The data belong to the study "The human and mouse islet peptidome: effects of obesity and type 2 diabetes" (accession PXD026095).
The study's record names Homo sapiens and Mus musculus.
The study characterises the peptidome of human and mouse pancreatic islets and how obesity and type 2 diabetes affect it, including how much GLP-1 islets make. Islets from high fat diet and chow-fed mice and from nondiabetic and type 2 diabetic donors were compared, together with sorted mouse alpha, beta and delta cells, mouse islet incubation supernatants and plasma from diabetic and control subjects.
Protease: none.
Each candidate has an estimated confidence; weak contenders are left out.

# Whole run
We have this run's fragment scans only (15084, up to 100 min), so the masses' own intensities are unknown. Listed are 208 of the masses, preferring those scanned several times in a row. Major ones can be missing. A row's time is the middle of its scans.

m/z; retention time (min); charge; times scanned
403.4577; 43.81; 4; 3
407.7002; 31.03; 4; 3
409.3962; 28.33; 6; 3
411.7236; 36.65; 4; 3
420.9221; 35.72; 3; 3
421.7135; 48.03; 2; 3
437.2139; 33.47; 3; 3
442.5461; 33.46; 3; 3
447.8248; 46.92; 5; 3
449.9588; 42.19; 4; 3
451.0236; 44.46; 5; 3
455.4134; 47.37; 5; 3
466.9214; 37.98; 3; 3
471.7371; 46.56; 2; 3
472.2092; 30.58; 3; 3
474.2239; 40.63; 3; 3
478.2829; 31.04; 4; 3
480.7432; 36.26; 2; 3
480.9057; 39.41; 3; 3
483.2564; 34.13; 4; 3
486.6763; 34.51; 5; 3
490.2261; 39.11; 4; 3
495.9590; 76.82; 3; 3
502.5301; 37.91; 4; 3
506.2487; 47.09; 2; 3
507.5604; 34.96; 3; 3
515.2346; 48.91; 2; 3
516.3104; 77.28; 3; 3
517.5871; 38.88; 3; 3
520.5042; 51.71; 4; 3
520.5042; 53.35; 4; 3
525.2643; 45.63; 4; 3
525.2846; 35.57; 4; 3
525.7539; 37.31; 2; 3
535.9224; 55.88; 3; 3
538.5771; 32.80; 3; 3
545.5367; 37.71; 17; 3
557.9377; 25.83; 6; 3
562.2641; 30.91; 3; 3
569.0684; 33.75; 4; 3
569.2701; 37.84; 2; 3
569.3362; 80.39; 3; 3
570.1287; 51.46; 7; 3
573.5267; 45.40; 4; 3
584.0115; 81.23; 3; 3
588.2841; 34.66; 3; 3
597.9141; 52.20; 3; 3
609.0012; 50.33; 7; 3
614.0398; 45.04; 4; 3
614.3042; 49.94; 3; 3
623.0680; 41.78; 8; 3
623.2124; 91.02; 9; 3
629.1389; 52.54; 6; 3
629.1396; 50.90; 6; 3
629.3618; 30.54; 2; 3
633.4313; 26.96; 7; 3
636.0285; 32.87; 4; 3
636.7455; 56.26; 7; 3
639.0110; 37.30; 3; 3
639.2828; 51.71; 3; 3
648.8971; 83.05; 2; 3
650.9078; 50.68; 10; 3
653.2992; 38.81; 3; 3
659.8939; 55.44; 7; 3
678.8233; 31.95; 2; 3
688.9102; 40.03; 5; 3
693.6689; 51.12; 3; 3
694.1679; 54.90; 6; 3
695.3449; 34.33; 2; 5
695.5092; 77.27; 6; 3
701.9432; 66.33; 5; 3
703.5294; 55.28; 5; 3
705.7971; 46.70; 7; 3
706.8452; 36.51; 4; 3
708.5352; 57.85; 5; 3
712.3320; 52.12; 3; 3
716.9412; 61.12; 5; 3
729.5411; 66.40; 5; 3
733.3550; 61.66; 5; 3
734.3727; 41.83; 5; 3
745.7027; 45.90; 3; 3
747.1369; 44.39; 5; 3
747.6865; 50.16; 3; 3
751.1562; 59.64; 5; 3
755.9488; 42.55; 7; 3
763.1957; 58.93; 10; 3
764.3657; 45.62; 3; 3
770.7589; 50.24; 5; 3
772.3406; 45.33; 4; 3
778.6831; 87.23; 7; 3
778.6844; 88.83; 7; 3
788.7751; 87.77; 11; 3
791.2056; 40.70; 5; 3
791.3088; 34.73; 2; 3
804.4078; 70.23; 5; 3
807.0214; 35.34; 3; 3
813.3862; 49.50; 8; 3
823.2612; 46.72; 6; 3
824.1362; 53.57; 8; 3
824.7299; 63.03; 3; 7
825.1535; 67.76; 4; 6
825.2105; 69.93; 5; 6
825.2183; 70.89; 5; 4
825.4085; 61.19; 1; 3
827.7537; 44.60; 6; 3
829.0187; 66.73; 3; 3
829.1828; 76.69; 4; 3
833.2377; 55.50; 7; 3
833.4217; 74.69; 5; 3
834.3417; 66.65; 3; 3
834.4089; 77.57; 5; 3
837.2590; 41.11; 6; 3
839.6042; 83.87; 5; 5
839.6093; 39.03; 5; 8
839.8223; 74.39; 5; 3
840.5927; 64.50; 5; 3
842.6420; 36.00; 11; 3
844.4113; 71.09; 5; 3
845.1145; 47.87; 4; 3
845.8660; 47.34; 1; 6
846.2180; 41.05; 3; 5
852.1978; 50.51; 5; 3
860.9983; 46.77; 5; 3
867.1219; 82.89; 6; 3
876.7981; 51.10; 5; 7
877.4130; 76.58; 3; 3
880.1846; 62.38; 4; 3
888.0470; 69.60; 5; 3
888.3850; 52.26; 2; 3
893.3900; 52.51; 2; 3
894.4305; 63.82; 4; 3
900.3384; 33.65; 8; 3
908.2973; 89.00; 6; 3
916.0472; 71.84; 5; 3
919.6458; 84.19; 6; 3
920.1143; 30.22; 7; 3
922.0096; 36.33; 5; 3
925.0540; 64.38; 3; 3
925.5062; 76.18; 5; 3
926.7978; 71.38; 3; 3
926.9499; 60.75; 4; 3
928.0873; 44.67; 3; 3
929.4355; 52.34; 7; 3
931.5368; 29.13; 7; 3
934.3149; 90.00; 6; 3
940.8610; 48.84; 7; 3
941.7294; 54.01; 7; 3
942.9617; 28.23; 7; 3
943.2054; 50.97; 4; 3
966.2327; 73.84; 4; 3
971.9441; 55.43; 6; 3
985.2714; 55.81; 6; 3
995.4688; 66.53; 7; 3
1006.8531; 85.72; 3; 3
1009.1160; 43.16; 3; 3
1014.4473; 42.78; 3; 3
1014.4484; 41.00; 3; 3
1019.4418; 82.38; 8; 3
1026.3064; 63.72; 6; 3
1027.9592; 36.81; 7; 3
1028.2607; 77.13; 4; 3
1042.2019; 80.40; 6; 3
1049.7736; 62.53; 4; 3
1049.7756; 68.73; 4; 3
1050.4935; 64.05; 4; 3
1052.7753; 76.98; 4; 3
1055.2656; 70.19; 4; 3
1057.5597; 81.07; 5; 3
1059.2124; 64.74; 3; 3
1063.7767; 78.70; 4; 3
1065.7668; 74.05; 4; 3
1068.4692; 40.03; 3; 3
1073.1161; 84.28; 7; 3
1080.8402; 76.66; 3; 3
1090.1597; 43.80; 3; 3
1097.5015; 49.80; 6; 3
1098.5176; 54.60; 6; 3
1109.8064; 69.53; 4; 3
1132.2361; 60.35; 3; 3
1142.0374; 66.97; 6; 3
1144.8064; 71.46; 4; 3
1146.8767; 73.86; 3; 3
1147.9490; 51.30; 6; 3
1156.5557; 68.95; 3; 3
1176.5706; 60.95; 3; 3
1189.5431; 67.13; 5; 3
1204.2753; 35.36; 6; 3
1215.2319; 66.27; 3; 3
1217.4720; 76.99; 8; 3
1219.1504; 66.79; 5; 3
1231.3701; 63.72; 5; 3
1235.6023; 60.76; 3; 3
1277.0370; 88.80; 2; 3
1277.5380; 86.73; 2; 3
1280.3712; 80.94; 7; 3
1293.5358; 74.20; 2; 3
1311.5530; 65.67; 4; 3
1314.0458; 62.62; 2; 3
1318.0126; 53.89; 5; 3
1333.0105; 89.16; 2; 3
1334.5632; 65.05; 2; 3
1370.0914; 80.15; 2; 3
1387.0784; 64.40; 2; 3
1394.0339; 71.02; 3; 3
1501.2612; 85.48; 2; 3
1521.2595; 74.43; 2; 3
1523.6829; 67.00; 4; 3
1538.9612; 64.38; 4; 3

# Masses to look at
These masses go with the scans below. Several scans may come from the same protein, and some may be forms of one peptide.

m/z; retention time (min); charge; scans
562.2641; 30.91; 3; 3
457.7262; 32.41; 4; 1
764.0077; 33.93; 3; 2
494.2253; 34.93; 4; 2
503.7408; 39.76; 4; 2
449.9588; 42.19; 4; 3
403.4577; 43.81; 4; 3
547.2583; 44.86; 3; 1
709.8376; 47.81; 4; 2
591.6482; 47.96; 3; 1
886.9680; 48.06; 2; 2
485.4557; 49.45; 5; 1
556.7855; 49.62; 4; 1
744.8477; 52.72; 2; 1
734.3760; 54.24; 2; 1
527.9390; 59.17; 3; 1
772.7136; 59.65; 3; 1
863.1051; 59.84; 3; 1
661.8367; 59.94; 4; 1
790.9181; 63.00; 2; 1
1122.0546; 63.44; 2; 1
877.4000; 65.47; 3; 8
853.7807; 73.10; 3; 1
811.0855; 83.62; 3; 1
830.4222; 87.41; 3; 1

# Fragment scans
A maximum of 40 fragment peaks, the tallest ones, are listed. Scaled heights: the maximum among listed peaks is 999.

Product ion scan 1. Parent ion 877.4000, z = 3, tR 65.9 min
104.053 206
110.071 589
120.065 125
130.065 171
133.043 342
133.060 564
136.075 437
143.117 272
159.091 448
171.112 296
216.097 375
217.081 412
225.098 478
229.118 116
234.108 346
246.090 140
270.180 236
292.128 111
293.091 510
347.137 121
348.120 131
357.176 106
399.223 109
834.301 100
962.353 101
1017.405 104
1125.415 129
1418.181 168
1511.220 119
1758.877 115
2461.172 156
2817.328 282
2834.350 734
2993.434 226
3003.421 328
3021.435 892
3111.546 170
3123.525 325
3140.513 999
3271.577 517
ID: unidentified

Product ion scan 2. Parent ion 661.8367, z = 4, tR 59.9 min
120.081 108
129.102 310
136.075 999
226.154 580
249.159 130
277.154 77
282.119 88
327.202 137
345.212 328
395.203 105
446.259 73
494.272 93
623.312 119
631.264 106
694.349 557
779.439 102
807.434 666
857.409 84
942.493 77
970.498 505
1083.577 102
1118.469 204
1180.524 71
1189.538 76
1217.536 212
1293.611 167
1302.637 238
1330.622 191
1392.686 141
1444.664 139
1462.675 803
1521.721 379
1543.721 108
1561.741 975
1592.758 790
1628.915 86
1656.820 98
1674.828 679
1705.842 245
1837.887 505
ID: GSHLVEALYLVC(cam)GERGFFYTPKT, near certain
Source protein: Insulin (INS, P01308, Homo sapiens) (or a close relative)
Fragment annotation: 345.212 y3, 446.259 y4, 1302.637 y11, 1462.675 y12, 1561.741 y13, 1674.828 y14, 1837.887 y15, 282.119 b3, 395.203 b4, 494.272 b5, 623.312 b6, 694.349 b7, 807.434 b8, 970.498 b9, 1083.577 b10, 327.202 y3-H2O, 1444.664 y12-H2O, 1543.721 y13-H2O, 1656.820 y14-H2O, 779.439 a8, 226.154 int. PK, 249.159 int. LY-CO, 277.154 int. LY, 120.081 immonium F, 136.075 immonium Y

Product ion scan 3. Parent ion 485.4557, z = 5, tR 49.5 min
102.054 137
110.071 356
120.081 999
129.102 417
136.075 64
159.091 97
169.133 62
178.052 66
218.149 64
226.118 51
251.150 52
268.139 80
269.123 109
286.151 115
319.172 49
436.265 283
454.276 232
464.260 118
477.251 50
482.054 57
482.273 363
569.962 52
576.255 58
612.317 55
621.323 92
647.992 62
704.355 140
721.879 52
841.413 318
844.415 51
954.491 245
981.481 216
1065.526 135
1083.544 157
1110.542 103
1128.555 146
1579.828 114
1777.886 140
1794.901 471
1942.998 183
ID: ERPVFTNHFLVELHKGGEDKA, near certain
Source protein: Neuroendocrine convertase 2 (PCSK2, P16519, Homo sapiens)
Fragment annotation: 218.149 y2, 576.255 y6, 704.355 y7, 841.413 y8, 954.491 y9, 1083.544 y10, 721.879 y13 2+, 1579.828 y14, 1794.901 y16, 647.992 y17 3+, 286.151 b2, 482.273 b4, 844.415 b7, 981.481 b8, 1128.555 b9, 621.323 b10 2+, 1065.526 y10-H2O, 1777.886 y16-NH3, 268.139 b2-H2O, 269.123 b2-NH3, 464.260 b4-H2O, 612.317 b5-NH3, 1110.542 b9-H2O, 102.054 a1, 454.276 a4, 482.054 p-NH3 5+, 251.150 int. LH, 436.265 int. LHKG, 110.071 immonium H, 120.081 immonium F

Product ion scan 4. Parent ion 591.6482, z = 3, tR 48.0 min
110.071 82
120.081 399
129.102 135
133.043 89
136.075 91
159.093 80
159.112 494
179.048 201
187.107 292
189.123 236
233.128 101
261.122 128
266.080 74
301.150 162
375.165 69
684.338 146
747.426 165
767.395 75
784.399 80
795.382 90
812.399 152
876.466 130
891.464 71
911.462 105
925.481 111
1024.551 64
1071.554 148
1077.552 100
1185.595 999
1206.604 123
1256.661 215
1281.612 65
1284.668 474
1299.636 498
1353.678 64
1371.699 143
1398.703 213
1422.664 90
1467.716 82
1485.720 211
ID: SVNPYLQGQRLDNVVA, very likely
Source protein: Neuroendocrine protein 7B2 (SCG5, P05408, Homo sapiens)
Fragment annotation: 189.123 y2, 187.107 b2, 301.150 b3, 1256.661 b11, 1371.699 b12, 1485.720 b13, 784.399 b7-H2O, 1353.678 b12-H2O, 1467.716 b13-H2O, 159.112 a2, 375.165 int. NPY, 136.075 immonium Y

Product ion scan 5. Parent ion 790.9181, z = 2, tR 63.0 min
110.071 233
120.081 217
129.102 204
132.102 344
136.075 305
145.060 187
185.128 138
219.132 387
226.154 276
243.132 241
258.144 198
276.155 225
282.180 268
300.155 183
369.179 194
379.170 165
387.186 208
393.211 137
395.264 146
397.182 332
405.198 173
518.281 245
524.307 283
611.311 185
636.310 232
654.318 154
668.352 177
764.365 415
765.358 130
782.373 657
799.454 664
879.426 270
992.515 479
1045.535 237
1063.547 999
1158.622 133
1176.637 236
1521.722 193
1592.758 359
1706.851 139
ID: GGGPGAGSLQPLALEGSL, near certain
Source protein: Insulin (INS, P01308, Homo sapiens)
Fragment annotation: 132.102 y1, 219.132 y2, 276.155 y3, 405.198 y4, 518.281 y5, 799.454 y8, 397.182 b6, 654.318 b9, 782.373 b10, 879.426 b11, 992.515 b12, 1063.547 b13, 1176.637 b14, 258.144 y3-H2O, 387.186 y4-H2O, 379.170 b6-H2O, 636.310 b9-H2O, 764.365 b10-H2O, 765.358 b10-NH3, 1045.535 b13-H2O, 1158.622 b14-H2O, 145.060 int. GS, 185.128 int. LA, 243.132 int. LE, 282.180 int. PLA, 300.155 int. LEG, 395.264 int. PLAL, 524.307 int. PLALE

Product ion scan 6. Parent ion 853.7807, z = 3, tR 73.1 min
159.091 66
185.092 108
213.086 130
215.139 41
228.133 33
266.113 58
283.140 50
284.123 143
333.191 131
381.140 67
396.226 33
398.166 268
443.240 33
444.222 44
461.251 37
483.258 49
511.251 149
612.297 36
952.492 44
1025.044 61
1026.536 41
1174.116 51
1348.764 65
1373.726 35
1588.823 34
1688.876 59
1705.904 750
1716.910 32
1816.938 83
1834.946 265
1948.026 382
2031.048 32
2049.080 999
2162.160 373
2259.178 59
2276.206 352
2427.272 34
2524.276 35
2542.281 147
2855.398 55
ID: DPANITLEPMEIRTFLASVQWK, very likely
Source protein: Lysosomal alpha-mannosidase (MAN2B1, O00754, Homo sapiens)
Fragment annotation: 333.191 y2, 461.251 y3, 1348.764 y11, 1705.904 y14, 1834.946 y15, 1948.026 y16, 2049.080 y17, 1025.044 y17 2+, 2162.160 y18, 2276.206 y19, 1174.116 y20 2+, 213.086 b2, 284.123 b3, 398.166 b4, 511.251 b5, 612.297 b6, 443.240 y3-H2O, 444.222 y3-NH3, 1688.876 y14-NH3, 1816.938 y15-H2O, 2259.178 y19-NH3, 2427.272 y21-NH3, 266.113 b3-H2O, 381.140 b4-NH3, 185.092 a2, 483.258 a5, 215.139 int. IT, 228.133 int. NI, 283.140 int. PAN, 396.226 int. PANI, 159.091 immonium W

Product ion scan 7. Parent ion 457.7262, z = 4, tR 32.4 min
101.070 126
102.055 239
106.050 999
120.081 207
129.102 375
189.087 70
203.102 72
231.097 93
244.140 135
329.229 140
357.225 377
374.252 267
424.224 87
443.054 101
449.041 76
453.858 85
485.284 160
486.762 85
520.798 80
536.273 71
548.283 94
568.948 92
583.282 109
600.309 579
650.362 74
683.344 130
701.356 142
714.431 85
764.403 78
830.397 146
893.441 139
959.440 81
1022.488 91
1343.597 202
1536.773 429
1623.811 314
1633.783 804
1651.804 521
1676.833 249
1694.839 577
ID: RSLQDTEEKSRSFSAS, near certain
Source protein: Pro-glucagon (GCG, P01275, Homo sapiens)
Fragment annotation: 106.050 y1, 1343.597 y12, 244.140 b2, 357.225 b3, 485.284 b4, 600.309 b5, 701.356 b6, 830.397 b7, 959.440 b8, 1651.804 b14, 583.282 b5-NH3, 683.344 b6-H2O, 1633.783 b14-H2O, 329.229 a3, 1623.811 a14, 203.102 int. TE-CO, 231.097 int. TE, 101.070 immonium Q, 102.055 immonium E, 120.081 immonium F

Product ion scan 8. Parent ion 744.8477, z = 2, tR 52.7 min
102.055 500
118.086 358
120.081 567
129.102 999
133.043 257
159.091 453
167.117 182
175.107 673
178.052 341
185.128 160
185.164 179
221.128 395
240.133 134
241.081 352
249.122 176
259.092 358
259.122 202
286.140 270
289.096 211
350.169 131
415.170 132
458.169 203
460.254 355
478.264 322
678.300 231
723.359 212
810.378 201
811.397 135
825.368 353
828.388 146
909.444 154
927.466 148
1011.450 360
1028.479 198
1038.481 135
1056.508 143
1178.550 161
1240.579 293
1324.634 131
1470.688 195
ID: LVGGPMDASVEEEGV, very likely
Source protein: Cystatin-C (CST3, P01034, Homo sapiens)
Fragment annotation: 118.086 y1, 175.107 y2, 828.388 b9, 927.466 b10, 1056.508 b11, 286.140 y3-H2O, 723.359 b8-H2O, 810.378 b9-H2O, 909.444 b10-H2O, 1038.481 b11-H2O, 185.164 a2, 102.055 immonium E

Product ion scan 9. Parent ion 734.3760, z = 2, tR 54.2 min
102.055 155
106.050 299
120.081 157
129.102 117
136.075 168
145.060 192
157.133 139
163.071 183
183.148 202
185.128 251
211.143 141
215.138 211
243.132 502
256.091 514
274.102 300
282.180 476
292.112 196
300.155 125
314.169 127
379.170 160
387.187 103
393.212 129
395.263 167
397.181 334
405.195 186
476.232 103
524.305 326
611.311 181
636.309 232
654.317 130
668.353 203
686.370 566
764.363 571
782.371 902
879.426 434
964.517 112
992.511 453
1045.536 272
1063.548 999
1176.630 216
Against scan 5, the neutral mass is about 113.08 Da lighter. The peaks in common include that scan's b6, b9, b10, b11, b12, b13 and b14. Shifted by that mass: scan 5's y2 to 106.050 (y1 here), y3 to 163.071 (y2 here), y4 to 292.112 (y3 here), y5 to 405.195 (y4 here), y8 to 686.370 (y7 here).
ID: GGGPGAGSLQPLALEGS, near certain
Source protein: Insulin (INS, P01308, Homo sapiens)
Fragment annotation: 106.050 y1, 163.071 y2, 292.112 y3, 405.195 y4, 476.232 y5, 686.370 y7, 397.181 b6, 654.317 b9, 782.371 b10, 879.426 b11, 992.511 b12, 1063.548 b13, 1176.630 b14, 145.060 y2-H2O, 274.102 y3-H2O, 387.187 y4-H2O, 668.353 y7-H2O, 379.170 b6-H2O, 636.309 b9-H2O, 764.363 b10-H2O, 1045.536 b13-H2O, 964.517 a12, 157.133 int. LA-CO, 183.148 int. PL-CO, 185.128 int. LA, 211.143 int. PL, 215.138 int. LE-CO, 243.132 int. LE, 282.180 int. PLA, 300.155 int. LEG, 314.169 int. ALE, 395.263 int. PLAL, 524.305 int. PLALE, 102.055 immonium E

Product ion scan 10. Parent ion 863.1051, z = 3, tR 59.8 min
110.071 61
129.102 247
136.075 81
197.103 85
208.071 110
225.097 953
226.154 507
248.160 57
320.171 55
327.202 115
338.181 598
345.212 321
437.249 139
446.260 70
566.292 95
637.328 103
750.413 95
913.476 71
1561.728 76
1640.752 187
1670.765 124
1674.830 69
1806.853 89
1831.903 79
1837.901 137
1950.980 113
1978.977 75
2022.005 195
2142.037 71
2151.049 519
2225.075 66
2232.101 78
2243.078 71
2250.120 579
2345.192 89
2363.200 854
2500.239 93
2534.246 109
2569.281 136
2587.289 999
Relative to scan 2, this peptide measures about 57.02 Da lighter. Shared peaks include scan 2's y3, y4, y13, y14 and y15. Shifted by that mass: scan 2's b3 to 225.097 (b2 here), b4 to 338.181 (b3 here), b5 to 437.249 (b4 here), b6 to 566.292 (b5 here), b7 to 637.328 (b6 here).
ID: SHLVEALYLVC(cam)GERGFFYTPKT, near certain
Source protein: Insulin (INS, P01308, Homo sapiens) (or a close relative)
Fragment annotation: 248.160 y2, 345.212 y3, 446.260 y4, 1561.728 y13, 1674.830 y14, 1837.901 y15, 1950.980 y16, 2022.005 y17, 2151.049 y18, 2250.120 y19, 2363.200 y20, 225.097 b2, 338.181 b3, 437.249 b4, 566.292 b5, 637.328 b6, 750.413 b7, 913.476 b8, 1831.903 b16, 1978.977 b17, 2142.037 b18, 2243.078 b19, 327.202 y3-H2O, 2232.101 y19-H2O, 2345.192 y20-H2O, 320.171 b3-H2O, 2225.075 b19-H2O, 197.103 a2, 2587.289 p, 226.154 int. PK, 110.071 immonium H, 136.075 immonium Y

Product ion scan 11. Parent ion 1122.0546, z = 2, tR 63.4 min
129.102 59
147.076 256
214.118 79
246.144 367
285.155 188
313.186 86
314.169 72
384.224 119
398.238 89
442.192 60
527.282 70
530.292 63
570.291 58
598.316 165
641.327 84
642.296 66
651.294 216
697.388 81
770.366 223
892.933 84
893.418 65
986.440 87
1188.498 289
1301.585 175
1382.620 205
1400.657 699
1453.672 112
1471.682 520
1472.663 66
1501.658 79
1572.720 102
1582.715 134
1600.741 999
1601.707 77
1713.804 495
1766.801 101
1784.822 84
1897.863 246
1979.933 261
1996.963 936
ID: NPTEKAESESDLVAEIANVVQ, near certain
Source protein: Peptidyl-glycine alpha-amidating monooxygenase (PAM, P19021, Homo sapiens)
Fragment annotation: 147.076 y1, 246.144 y2, 530.292 y5, 442.192 b4, 570.291 b5, 641.327 b6, 770.366 b7, 986.440 b9, 1188.498 b11, 1301.585 b12, 651.294 b12 2+, 1400.657 b13, 1471.682 b14, 1600.741 b15, 1713.804 b16, 892.933 b17 2+, 642.296 b12-H2O 2+, 1382.620 b13-H2O, 1453.672 b14-H2O, 1582.715 b15-H2O, 1979.933 b19-H2O, 285.155 a3, 214.118 int. NV, 313.186 int. NVV, 314.169 int. AEI, 384.224 int. ANVV, 398.238 int. IANV, 527.282 int. PTEKA

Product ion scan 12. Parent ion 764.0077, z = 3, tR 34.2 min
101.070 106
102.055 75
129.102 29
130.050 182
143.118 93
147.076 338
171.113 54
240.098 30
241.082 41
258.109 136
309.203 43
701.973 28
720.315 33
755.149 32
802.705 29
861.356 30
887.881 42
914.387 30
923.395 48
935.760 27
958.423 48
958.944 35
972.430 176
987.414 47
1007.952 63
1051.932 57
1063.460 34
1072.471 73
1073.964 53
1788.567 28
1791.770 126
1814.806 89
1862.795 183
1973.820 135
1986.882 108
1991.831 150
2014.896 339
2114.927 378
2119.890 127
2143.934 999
ID: GLQEAAEERESAREEEEAEQ, very likely
Source protein: Neurosecretory protein VGF (VGF, O15240, Homo sapiens)
Fragment annotation: 147.076 y1, 1791.770 y15, 1862.795 y16, 1991.831 y17, 2119.890 y18, 171.113 b2, 1814.806 b16, 972.430 b17 2+, 2014.896 b18, 1007.952 b18 2+, 2143.934 b19, 1072.471 b19 2+, 130.050 y1-NH3, 258.109 y2-H2O, 887.881 y15-NH3 2+, 923.395 y16-NH3 2+, 1973.820 y17-H2O, 987.414 y17-H2O 2+, 1051.932 y18-NH3 2+, 1063.460 b19-H2O 2+, 143.118 a2, 101.070 immonium Q, 102.055 immonium E

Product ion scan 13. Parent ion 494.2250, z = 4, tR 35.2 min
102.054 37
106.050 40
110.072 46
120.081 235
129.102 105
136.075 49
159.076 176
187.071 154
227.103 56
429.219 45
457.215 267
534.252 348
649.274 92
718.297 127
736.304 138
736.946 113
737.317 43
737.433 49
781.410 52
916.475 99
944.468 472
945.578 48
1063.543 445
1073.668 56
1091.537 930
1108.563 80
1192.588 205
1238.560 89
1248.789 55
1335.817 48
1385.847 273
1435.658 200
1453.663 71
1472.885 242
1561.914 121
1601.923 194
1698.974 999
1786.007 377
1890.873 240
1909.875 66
ID: GRGGEPRAYFM(ox)SDTREE, very likely
Source protein: Secretogranin-1 (CHGB, P05060, Homo sapiens)
Fragment annotation: 534.252 y4, 649.274 y5, 736.304 y6, 457.215 b5, 781.410 b8, 944.468 b9, 1091.537 b10, 1238.560 b11, 718.297 y6-H2O, 1453.663 y12-CH4SO, 429.219 a5, 916.475 a9, 1063.543 a10, 102.054 immonium E, 120.081 immonium F, 136.075 immonium Y

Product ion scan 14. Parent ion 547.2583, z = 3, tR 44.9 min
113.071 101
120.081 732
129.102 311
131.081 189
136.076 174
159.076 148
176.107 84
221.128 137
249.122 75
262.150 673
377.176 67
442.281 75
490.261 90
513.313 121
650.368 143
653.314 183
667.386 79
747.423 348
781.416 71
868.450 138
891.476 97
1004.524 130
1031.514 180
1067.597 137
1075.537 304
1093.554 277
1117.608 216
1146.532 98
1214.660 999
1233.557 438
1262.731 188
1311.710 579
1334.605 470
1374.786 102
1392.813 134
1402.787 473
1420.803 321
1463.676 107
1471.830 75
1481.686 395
ID: GTFTSDYSKYLDSR, near certain
Source protein: Pro-glucagon (GCG, P01275, Homo sapiens)
Fragment annotation: 262.150 y2, 377.176 y3, 490.261 y4, 653.314 y5, 781.416 y6, 868.450 y7, 1031.514 y8, 1146.532 y9, 1233.557 y10, 1334.605 y11, 1481.686 y12, 159.076 b2, 1463.676 y12-H2O, 131.081 a2, 221.128 int. TF-CO, 249.122 int. TF, 120.081 immonium F, 136.076 immonium Y

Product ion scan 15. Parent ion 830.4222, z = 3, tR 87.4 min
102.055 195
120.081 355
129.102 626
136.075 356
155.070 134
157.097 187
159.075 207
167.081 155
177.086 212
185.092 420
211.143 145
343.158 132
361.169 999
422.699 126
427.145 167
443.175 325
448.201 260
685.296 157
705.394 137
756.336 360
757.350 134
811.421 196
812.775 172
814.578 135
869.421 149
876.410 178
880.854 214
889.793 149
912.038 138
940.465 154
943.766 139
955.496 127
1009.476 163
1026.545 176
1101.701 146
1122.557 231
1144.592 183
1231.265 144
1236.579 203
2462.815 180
ID: PSEELEALASLLQELRDFSPSSA, very likely
Source protein: Neurosecretory protein VGF (VGF, O15240, Homo sapiens)
Fragment annotation: 177.086 y2, 361.169 y4, 448.201 y5, 1236.579 y11, 185.092 b2, 443.175 b4, 685.296 b6, 756.336 b7, 869.421 b8, 940.465 b9, 159.075 y2-H2O, 343.158 y4-H2O, 167.081 b2-H2O, 1009.476 b10-H2O, 1122.557 b11-H2O, 157.097 a2, 102.055 immonium E, 120.081 immonium F

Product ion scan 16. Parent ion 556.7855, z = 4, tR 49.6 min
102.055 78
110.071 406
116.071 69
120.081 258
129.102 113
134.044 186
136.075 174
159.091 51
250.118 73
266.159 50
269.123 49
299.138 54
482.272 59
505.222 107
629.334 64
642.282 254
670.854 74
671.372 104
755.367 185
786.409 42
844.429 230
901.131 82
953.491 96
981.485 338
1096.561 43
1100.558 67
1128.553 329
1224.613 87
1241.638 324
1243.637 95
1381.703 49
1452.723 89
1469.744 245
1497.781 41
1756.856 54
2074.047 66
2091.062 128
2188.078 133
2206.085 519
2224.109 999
Relative to scan 3, this peptide measures about 199.13 Da lighter. Shared peaks include scan 3's b4, b7, b8 and b9. Moved by the same mass: that scan's y7 to 505.222 (y5 here), y8 to 642.282 (y6 here), y9 to 755.367 (y7 here).
ID: ERPVFTNHFLVELHKGGED, near certain
Source protein: Neuroendocrine convertase 2 (PCSK2, P16519, Homo sapiens)
Fragment annotation: 134.044 y1, 505.222 y5, 642.282 y6, 755.367 y7, 1096.561 y10, 1243.637 y11, 482.272 b4, 629.334 b5, 844.429 b7, 981.485 b8, 1128.553 b9, 1241.638 b10, 670.854 b11 2+, 1469.744 b12, 2091.062 b18, 269.123 b2-NH3, 1224.613 b10-NH3, 1452.723 b12-NH3, 2074.047 b18-NH3, 102.055 a1, 953.491 a8, 1100.558 a9, 2224.109 p, 266.159 int. HK, 110.071 immonium H, 120.081 immonium F

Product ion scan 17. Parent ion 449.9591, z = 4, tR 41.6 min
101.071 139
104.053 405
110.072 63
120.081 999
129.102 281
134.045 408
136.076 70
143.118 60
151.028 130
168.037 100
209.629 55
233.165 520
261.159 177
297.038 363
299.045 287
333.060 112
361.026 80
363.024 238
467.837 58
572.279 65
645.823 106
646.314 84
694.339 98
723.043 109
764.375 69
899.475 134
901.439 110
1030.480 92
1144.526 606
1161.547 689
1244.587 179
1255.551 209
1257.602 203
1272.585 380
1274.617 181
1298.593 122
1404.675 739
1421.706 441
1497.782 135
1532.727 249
ID: FLGEGHHRVQENQMD, very likely
Source protein: Secretogranin-1 (CHGB, P05060, Homo sapiens)
Fragment annotation: 134.045 y1, 261.159 b2, 645.823 b11 2+, 1404.675 b12, 1532.727 b13, 233.165 a2, 101.071 immonium Q, 104.053 immonium M, 110.072 immonium H, 120.081 immonium F

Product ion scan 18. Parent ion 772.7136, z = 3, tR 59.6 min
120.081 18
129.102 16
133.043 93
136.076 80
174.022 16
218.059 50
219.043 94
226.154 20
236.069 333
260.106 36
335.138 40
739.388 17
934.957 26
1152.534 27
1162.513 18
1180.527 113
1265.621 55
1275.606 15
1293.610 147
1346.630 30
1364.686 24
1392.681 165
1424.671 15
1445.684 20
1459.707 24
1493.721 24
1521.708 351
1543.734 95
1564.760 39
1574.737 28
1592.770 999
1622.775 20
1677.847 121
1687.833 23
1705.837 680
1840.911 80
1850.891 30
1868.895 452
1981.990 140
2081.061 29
ID: FVNQHLC(cam)GSHLVEALYLVC(cam)G, near certain
Source protein: Insulin (INS, P01308, Homo sapiens) (or a close relative)
Fragment annotation: 236.069 y2, 335.138 y3, 739.388 b6, 1180.527 b10, 1293.610 b11, 1392.681 b12, 1521.708 b13, 1592.770 b14, 1705.837 b15, 1868.895 b16, 934.957 b16 2+, 1981.990 b17, 2081.061 b18, 218.059 y2-H2O, 1162.513 b10-H2O, 1275.606 b11-H2O, 1574.737 b14-H2O, 1687.833 b15-H2O, 1850.891 b16-H2O, 1152.534 a10, 1265.621 a11, 1364.686 a12, 1493.721 a13, 1564.760 a14, 1677.847 a15, 1840.911 a16, 260.106 int. VC(cam), 120.081 immonium F, 133.043 immonium C(cam), 136.076 immonium Y

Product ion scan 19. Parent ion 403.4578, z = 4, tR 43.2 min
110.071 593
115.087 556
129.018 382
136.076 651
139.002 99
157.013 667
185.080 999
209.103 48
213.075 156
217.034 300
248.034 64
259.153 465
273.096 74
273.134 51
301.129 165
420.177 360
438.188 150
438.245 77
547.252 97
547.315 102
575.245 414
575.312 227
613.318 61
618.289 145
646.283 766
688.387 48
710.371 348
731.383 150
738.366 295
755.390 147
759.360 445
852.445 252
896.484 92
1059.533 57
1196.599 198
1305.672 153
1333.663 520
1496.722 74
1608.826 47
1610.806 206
ID: HYHHALPPSRHYP-(amid), near certain
Source protein: Neurosecretory protein VGF (VGF, O15240, Homo sapiens)
Fragment annotation: 115.087 y1, 755.390 y6, 852.445 y7, 301.129 b2, 438.188 b3, 575.245 b4, 646.283 b5, 759.360 b6, 1196.599 b10, 1333.663 b11, 1496.722 b12, 738.366 y6-NH3, 420.177 b3-H2O, 273.134 a2, 547.252 a4, 618.289 a5, 1305.672 a11, 1610.806 p, 209.103 int. HA, 438.245 int. PPSR, 110.071 immonium H, 136.076 immonium Y

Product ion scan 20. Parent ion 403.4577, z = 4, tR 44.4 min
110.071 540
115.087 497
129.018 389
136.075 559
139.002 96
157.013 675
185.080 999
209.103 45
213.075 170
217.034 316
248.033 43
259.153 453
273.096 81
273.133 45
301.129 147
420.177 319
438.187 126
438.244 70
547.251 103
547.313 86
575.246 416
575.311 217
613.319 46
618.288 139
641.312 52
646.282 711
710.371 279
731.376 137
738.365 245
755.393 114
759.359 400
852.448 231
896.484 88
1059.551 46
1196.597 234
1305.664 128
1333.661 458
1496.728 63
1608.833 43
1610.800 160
Same precursor as scan 19. Shared peaks include that scan's b5, b6, b10, b11, b12, y1, y6 and y7.
ID: HYHHALPPSRHYP-(amid), near certain
Source protein: Neurosecretory protein VGF (VGF, O15240, Homo sapiens)
Fragment annotation: 115.087 y1, 755.393 y6, 852.448 y7, 301.129 b2, 438.187 b3, 575.246 b4, 646.282 b5, 759.359 b6, 1196.597 b10, 1333.661 b11, 1496.728 b12, 641.312 y5-NH3, 738.365 y6-NH3, 420.177 b3-H2O, 273.133 a2, 547.251 a4, 618.288 a5, 731.376 a6, 1305.664 a11, 1610.800 p, 209.103 int. HA, 438.244 int. PPSR, 110.071 immonium H, 136.075 immonium Y

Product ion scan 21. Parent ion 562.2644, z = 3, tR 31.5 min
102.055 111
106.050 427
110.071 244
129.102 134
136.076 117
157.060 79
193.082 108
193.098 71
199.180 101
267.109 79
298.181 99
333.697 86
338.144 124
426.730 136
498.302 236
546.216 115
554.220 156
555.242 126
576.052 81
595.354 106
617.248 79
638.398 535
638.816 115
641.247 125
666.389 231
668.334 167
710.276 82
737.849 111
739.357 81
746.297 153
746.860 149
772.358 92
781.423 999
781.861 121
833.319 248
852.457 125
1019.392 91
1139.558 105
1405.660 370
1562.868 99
ID: LLRDPADASEAHESSS, near certain
Source protein: Secretogranin-1 (CHGB, P05060, Homo sapiens)
Fragment annotation: 106.050 y1, 193.082 y2, 546.216 y5, 617.248 y6, 746.297 y7, 833.319 y8, 1019.392 y10, 498.302 b4, 595.354 b5, 298.181 b5 2+, 666.389 b6, 333.697 b6 2+, 781.423 b7, 852.457 b8, 426.730 b8 2+, 1139.558 b11, 638.816 b12 2+, 1405.660 b13, 746.860 b14 2+, 737.849 b14-H2O 2+, 781.861 b15-NH3 2+, 199.180 a2, 638.398 a6, 267.109 int. HE, 338.144 int. EAH, 102.055 immonium E, 110.071 immonium H

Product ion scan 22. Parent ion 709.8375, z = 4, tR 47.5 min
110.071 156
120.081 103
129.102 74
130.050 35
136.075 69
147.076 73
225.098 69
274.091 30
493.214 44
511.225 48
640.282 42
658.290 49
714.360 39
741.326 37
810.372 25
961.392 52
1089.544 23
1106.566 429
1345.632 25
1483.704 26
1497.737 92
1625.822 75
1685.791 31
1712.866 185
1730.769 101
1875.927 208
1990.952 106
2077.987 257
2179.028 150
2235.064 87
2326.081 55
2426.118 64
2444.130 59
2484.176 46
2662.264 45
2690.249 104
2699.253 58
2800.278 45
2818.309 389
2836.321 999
ID: HSQGTFTSDYSKYLDSRRAQDFVQ, near certain
Source protein: Pro-glucagon (GCG, P01275, Homo sapiens)
Fragment annotation: 147.076 y1, 1106.566 y9, 1497.737 y12, 1625.822 y13, 1712.866 y14, 1875.927 y15, 1990.952 y16, 2077.987 y17, 2179.028 y18, 2326.081 y19, 2484.176 y21, 2699.253 y23, 225.098 b2, 511.225 b5, 658.290 b6, 961.392 b9, 1730.769 b15, 2444.130 b21, 2690.249 b23, 1345.632 b23 2+, 130.050 y1-NH3, 1089.544 y9-NH3, 493.214 b5-H2O, 640.282 b6-H2O, 741.326 b7-H2O, 2426.118 b21-H2O, 2662.264 a23, 2836.321 p, 110.071 immonium H, 120.081 immonium F, 136.075 immonium Y

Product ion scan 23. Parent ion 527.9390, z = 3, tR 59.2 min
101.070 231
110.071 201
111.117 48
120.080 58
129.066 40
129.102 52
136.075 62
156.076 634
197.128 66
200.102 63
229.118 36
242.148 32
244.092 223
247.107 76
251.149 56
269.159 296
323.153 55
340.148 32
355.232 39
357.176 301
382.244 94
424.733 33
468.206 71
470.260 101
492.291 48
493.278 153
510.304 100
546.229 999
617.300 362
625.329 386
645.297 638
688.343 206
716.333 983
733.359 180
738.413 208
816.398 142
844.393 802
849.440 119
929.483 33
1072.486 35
ID: (pyro)-QYDRVAQLDQLLH, near certain
Source protein: Secretogranin-1 (CHGB, P05060, Homo sapiens)
Fragment annotation: 156.076 y1, 269.159 y2, 382.244 y3, 510.304 y4, 625.329 y5, 738.413 y6, 546.229 b4, 645.297 b5, 323.153 b5 2+, 716.333 b6, 844.393 b7, 251.149 y2-H2O, 492.291 y4-H2O, 493.278 y4-NH3, 849.440 y7-NH3, 424.733 y7-H2O 2+, 247.107 a2, 617.300 a5, 688.343 a6, 816.398 a7, 200.102 int. AQ, 229.118 int. LD, 242.148 int. QL, 244.092 int. DQ, 355.232 int. QLL, 357.176 int. QLD, 470.260 int. LDQL, 101.070 immonium Q, 110.071 immonium H, 136.075 immonium Y

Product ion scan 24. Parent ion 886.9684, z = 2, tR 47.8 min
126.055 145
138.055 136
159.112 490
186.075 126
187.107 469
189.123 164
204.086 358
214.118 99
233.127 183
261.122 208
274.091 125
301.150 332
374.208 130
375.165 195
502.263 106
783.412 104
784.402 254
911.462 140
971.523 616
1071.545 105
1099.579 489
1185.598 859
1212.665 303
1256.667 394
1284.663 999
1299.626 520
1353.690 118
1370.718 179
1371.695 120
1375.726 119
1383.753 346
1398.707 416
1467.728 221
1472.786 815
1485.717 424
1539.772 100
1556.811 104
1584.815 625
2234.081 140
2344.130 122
Same neutral mass as scan 4, at another charge and at about the same time. Shared peaks include scan 4's b2, b3, b11, b12 and y2.
ID: SVNPYLQGQRLDNVVA, near certain
Source protein: Neuroendocrine protein 7B2 (SCG5, P05408, Homo sapiens)
Fragment annotation: 189.123 y2, 971.523 y9, 1099.579 y10, 1212.665 y11, 1375.726 y12, 1472.786 y13, 187.107 b2, 301.150 b3, 1256.667 b11, 1371.695 b12, 1584.815 b14, 784.402 b7-H2O, 1353.690 b12-H2O, 1467.728 b13-H2O, 159.112 a2, 1556.811 a14, 214.118 int. VN, 233.127 int. PY-CO, 261.122 int. PY, 374.208 int. PYL, 375.165 int. NPY, 502.263 int. PYLQ

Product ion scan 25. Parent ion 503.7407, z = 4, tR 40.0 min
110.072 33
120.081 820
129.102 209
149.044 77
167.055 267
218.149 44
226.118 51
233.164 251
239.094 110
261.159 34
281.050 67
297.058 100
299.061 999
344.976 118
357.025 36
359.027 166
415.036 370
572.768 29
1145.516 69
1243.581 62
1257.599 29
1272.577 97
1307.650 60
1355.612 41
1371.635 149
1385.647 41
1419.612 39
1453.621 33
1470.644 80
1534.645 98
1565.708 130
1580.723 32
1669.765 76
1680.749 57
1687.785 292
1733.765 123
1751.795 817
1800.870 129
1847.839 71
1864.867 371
ID: FLGEGHHRVQENQM(ox)DKA, very likely
Source protein: Secretogranin-1 (CHGB, P05060, Homo sapiens)
Fragment annotation: 218.149 y2, 1371.635 y11, 1565.708 y13, 1751.795 y15, 1864.867 y16, 261.159 b2, 1307.650 y11-CH4SO, 1687.785 y15-CH4SO, 1733.765 y15-H2O, 1800.870 y16-CH4SO, 1847.839 y16-NH3, 233.164 a2, 110.072 immonium H, 120.081 immonium F

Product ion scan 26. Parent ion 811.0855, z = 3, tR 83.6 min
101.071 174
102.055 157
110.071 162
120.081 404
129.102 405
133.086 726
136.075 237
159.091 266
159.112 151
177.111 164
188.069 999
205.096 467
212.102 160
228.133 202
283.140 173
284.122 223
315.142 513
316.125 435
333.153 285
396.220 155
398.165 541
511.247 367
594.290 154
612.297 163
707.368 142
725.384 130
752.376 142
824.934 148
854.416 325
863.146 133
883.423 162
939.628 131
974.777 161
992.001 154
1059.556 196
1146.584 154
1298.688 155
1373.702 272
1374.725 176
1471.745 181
Compared with scan 6, this peptide measures about 128.09 Da lighter. The peaks in common include that scan's b3, b4, b5 and b6.
ID: DPANITLEPMEIRTFLASVQW, very likely
Source protein: Lysosomal alpha-mannosidase (MAN2B1, O00754, Homo sapiens)
Fragment annotation: 205.096 y1, 333.153 y2, 284.122 b3, 398.165 b4, 511.247 b5, 612.297 b6, 725.384 b7, 854.416 b8, 315.142 y2-H2O, 316.125 y2-NH3, 594.290 b6-H2O, 707.368 b7-H2O, 992.001 b18-NH3 2+, 283.140 int. PAN, 396.220 int. PANI, 101.071 immonium Q, 102.055 immonium E, 120.081 immonium F, 159.091 immonium W

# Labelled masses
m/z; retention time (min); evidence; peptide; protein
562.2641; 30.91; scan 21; LLRDPADASEAHESSS; CHGB
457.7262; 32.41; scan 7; RSLQDTEEKSRSFSAS; GCG
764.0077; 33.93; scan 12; GLQEAAEERESAREEEEAEQ; VGF
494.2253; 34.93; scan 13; GRGGEPRAYFM(ox)SDTREE; CHGB
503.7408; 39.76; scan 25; FLGEGHHRVQENQM(ox)DKA; CHGB
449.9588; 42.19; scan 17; FLGEGHHRVQENQMD; CHGB
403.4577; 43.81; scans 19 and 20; HYHHALPPSRHYP-(amid); VGF
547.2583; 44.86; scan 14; GTFTSDYSKYLDSR; GCG
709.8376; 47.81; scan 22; HSQGTFTSDYSKYLDSRRAQDFVQ; GCG
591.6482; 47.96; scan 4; SVNPYLQGQRLDNVVA; SCG5
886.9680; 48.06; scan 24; SVNPYLQGQRLDNVVA; SCG5
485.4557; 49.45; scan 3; ERPVFTNHFLVELHKGGEDKA; PCSK2
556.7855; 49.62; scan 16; ERPVFTNHFLVELHKGGED; PCSK2
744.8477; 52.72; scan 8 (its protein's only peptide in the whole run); LVGGPMDASVEEEGV; CST3 (rests on one peptide)
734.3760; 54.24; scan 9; GGGPGAGSLQPLALEGS; INS
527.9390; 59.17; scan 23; (pyro)-QYDRVAQLDQLLH; CHGB
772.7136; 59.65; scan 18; FVNQHLC(cam)GSHLVEALYLVC(cam)G; INS (or a close relative)
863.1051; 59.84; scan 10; SHLVEALYLVC(cam)GERGFFYTPKT; INS (or a close relative)
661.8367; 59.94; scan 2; GSHLVEALYLVC(cam)GERGFFYTPKT; INS (or a close relative)
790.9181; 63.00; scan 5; GGGPGAGSLQPLALEGSL; INS
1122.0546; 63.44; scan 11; NPTEKAESESDLVAEIANVVQ; PAM
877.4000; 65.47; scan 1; unassigned; -
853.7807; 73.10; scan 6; DPANITLEPMEIRTFLASVQWK; MAN2B1
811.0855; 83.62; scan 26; DPANITLEPMEIRTFLASVQW; MAN2B1
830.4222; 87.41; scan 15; PSEELEALASLLQELRDFSPSSA; VGF

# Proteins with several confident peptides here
- Scans 2, 5, 9, 10 and 18: 5 peptides of Insulin (INS, P01308, Homo sapiens). These scans cover residues 25-54 and 69-86 of its 110 residues. 3 of the peptides could also come from a close relative.
- Scans 3 and 16: 2 peptides of Neuroendocrine convertase 2 (PCSK2, P16519, Homo sapiens). These scans cover residues 26-46 of its 638 residues.
- Scans 6 and 26: 2 peptides of Lysosomal alpha-mannosidase (MAN2B1, O00754, Homo sapiens). These scans cover residues 986-1007 of its 1011 residues.
- Scans 7, 14 and 22: 3 peptides of Pro-glucagon (GCG, P01275, Homo sapiens). These scans cover residues 21-36 and 53-76 of its 180 residues.
- Scans 12, 15, 19 and 20: 3 peptides of Neurosecretory protein VGF (VGF, O15240, Homo sapiens). These scans cover residues 152-174, 350-369 and 565-577 of its 615 residues.
- Scans 13, 17, 21, 23 and 25: 5 peptides of Secretogranin-1 (CHGB, P05060, Homo sapiens). These scans cover residues 85-100, 421-437, 440-456 and 600-612 of its 677 residues.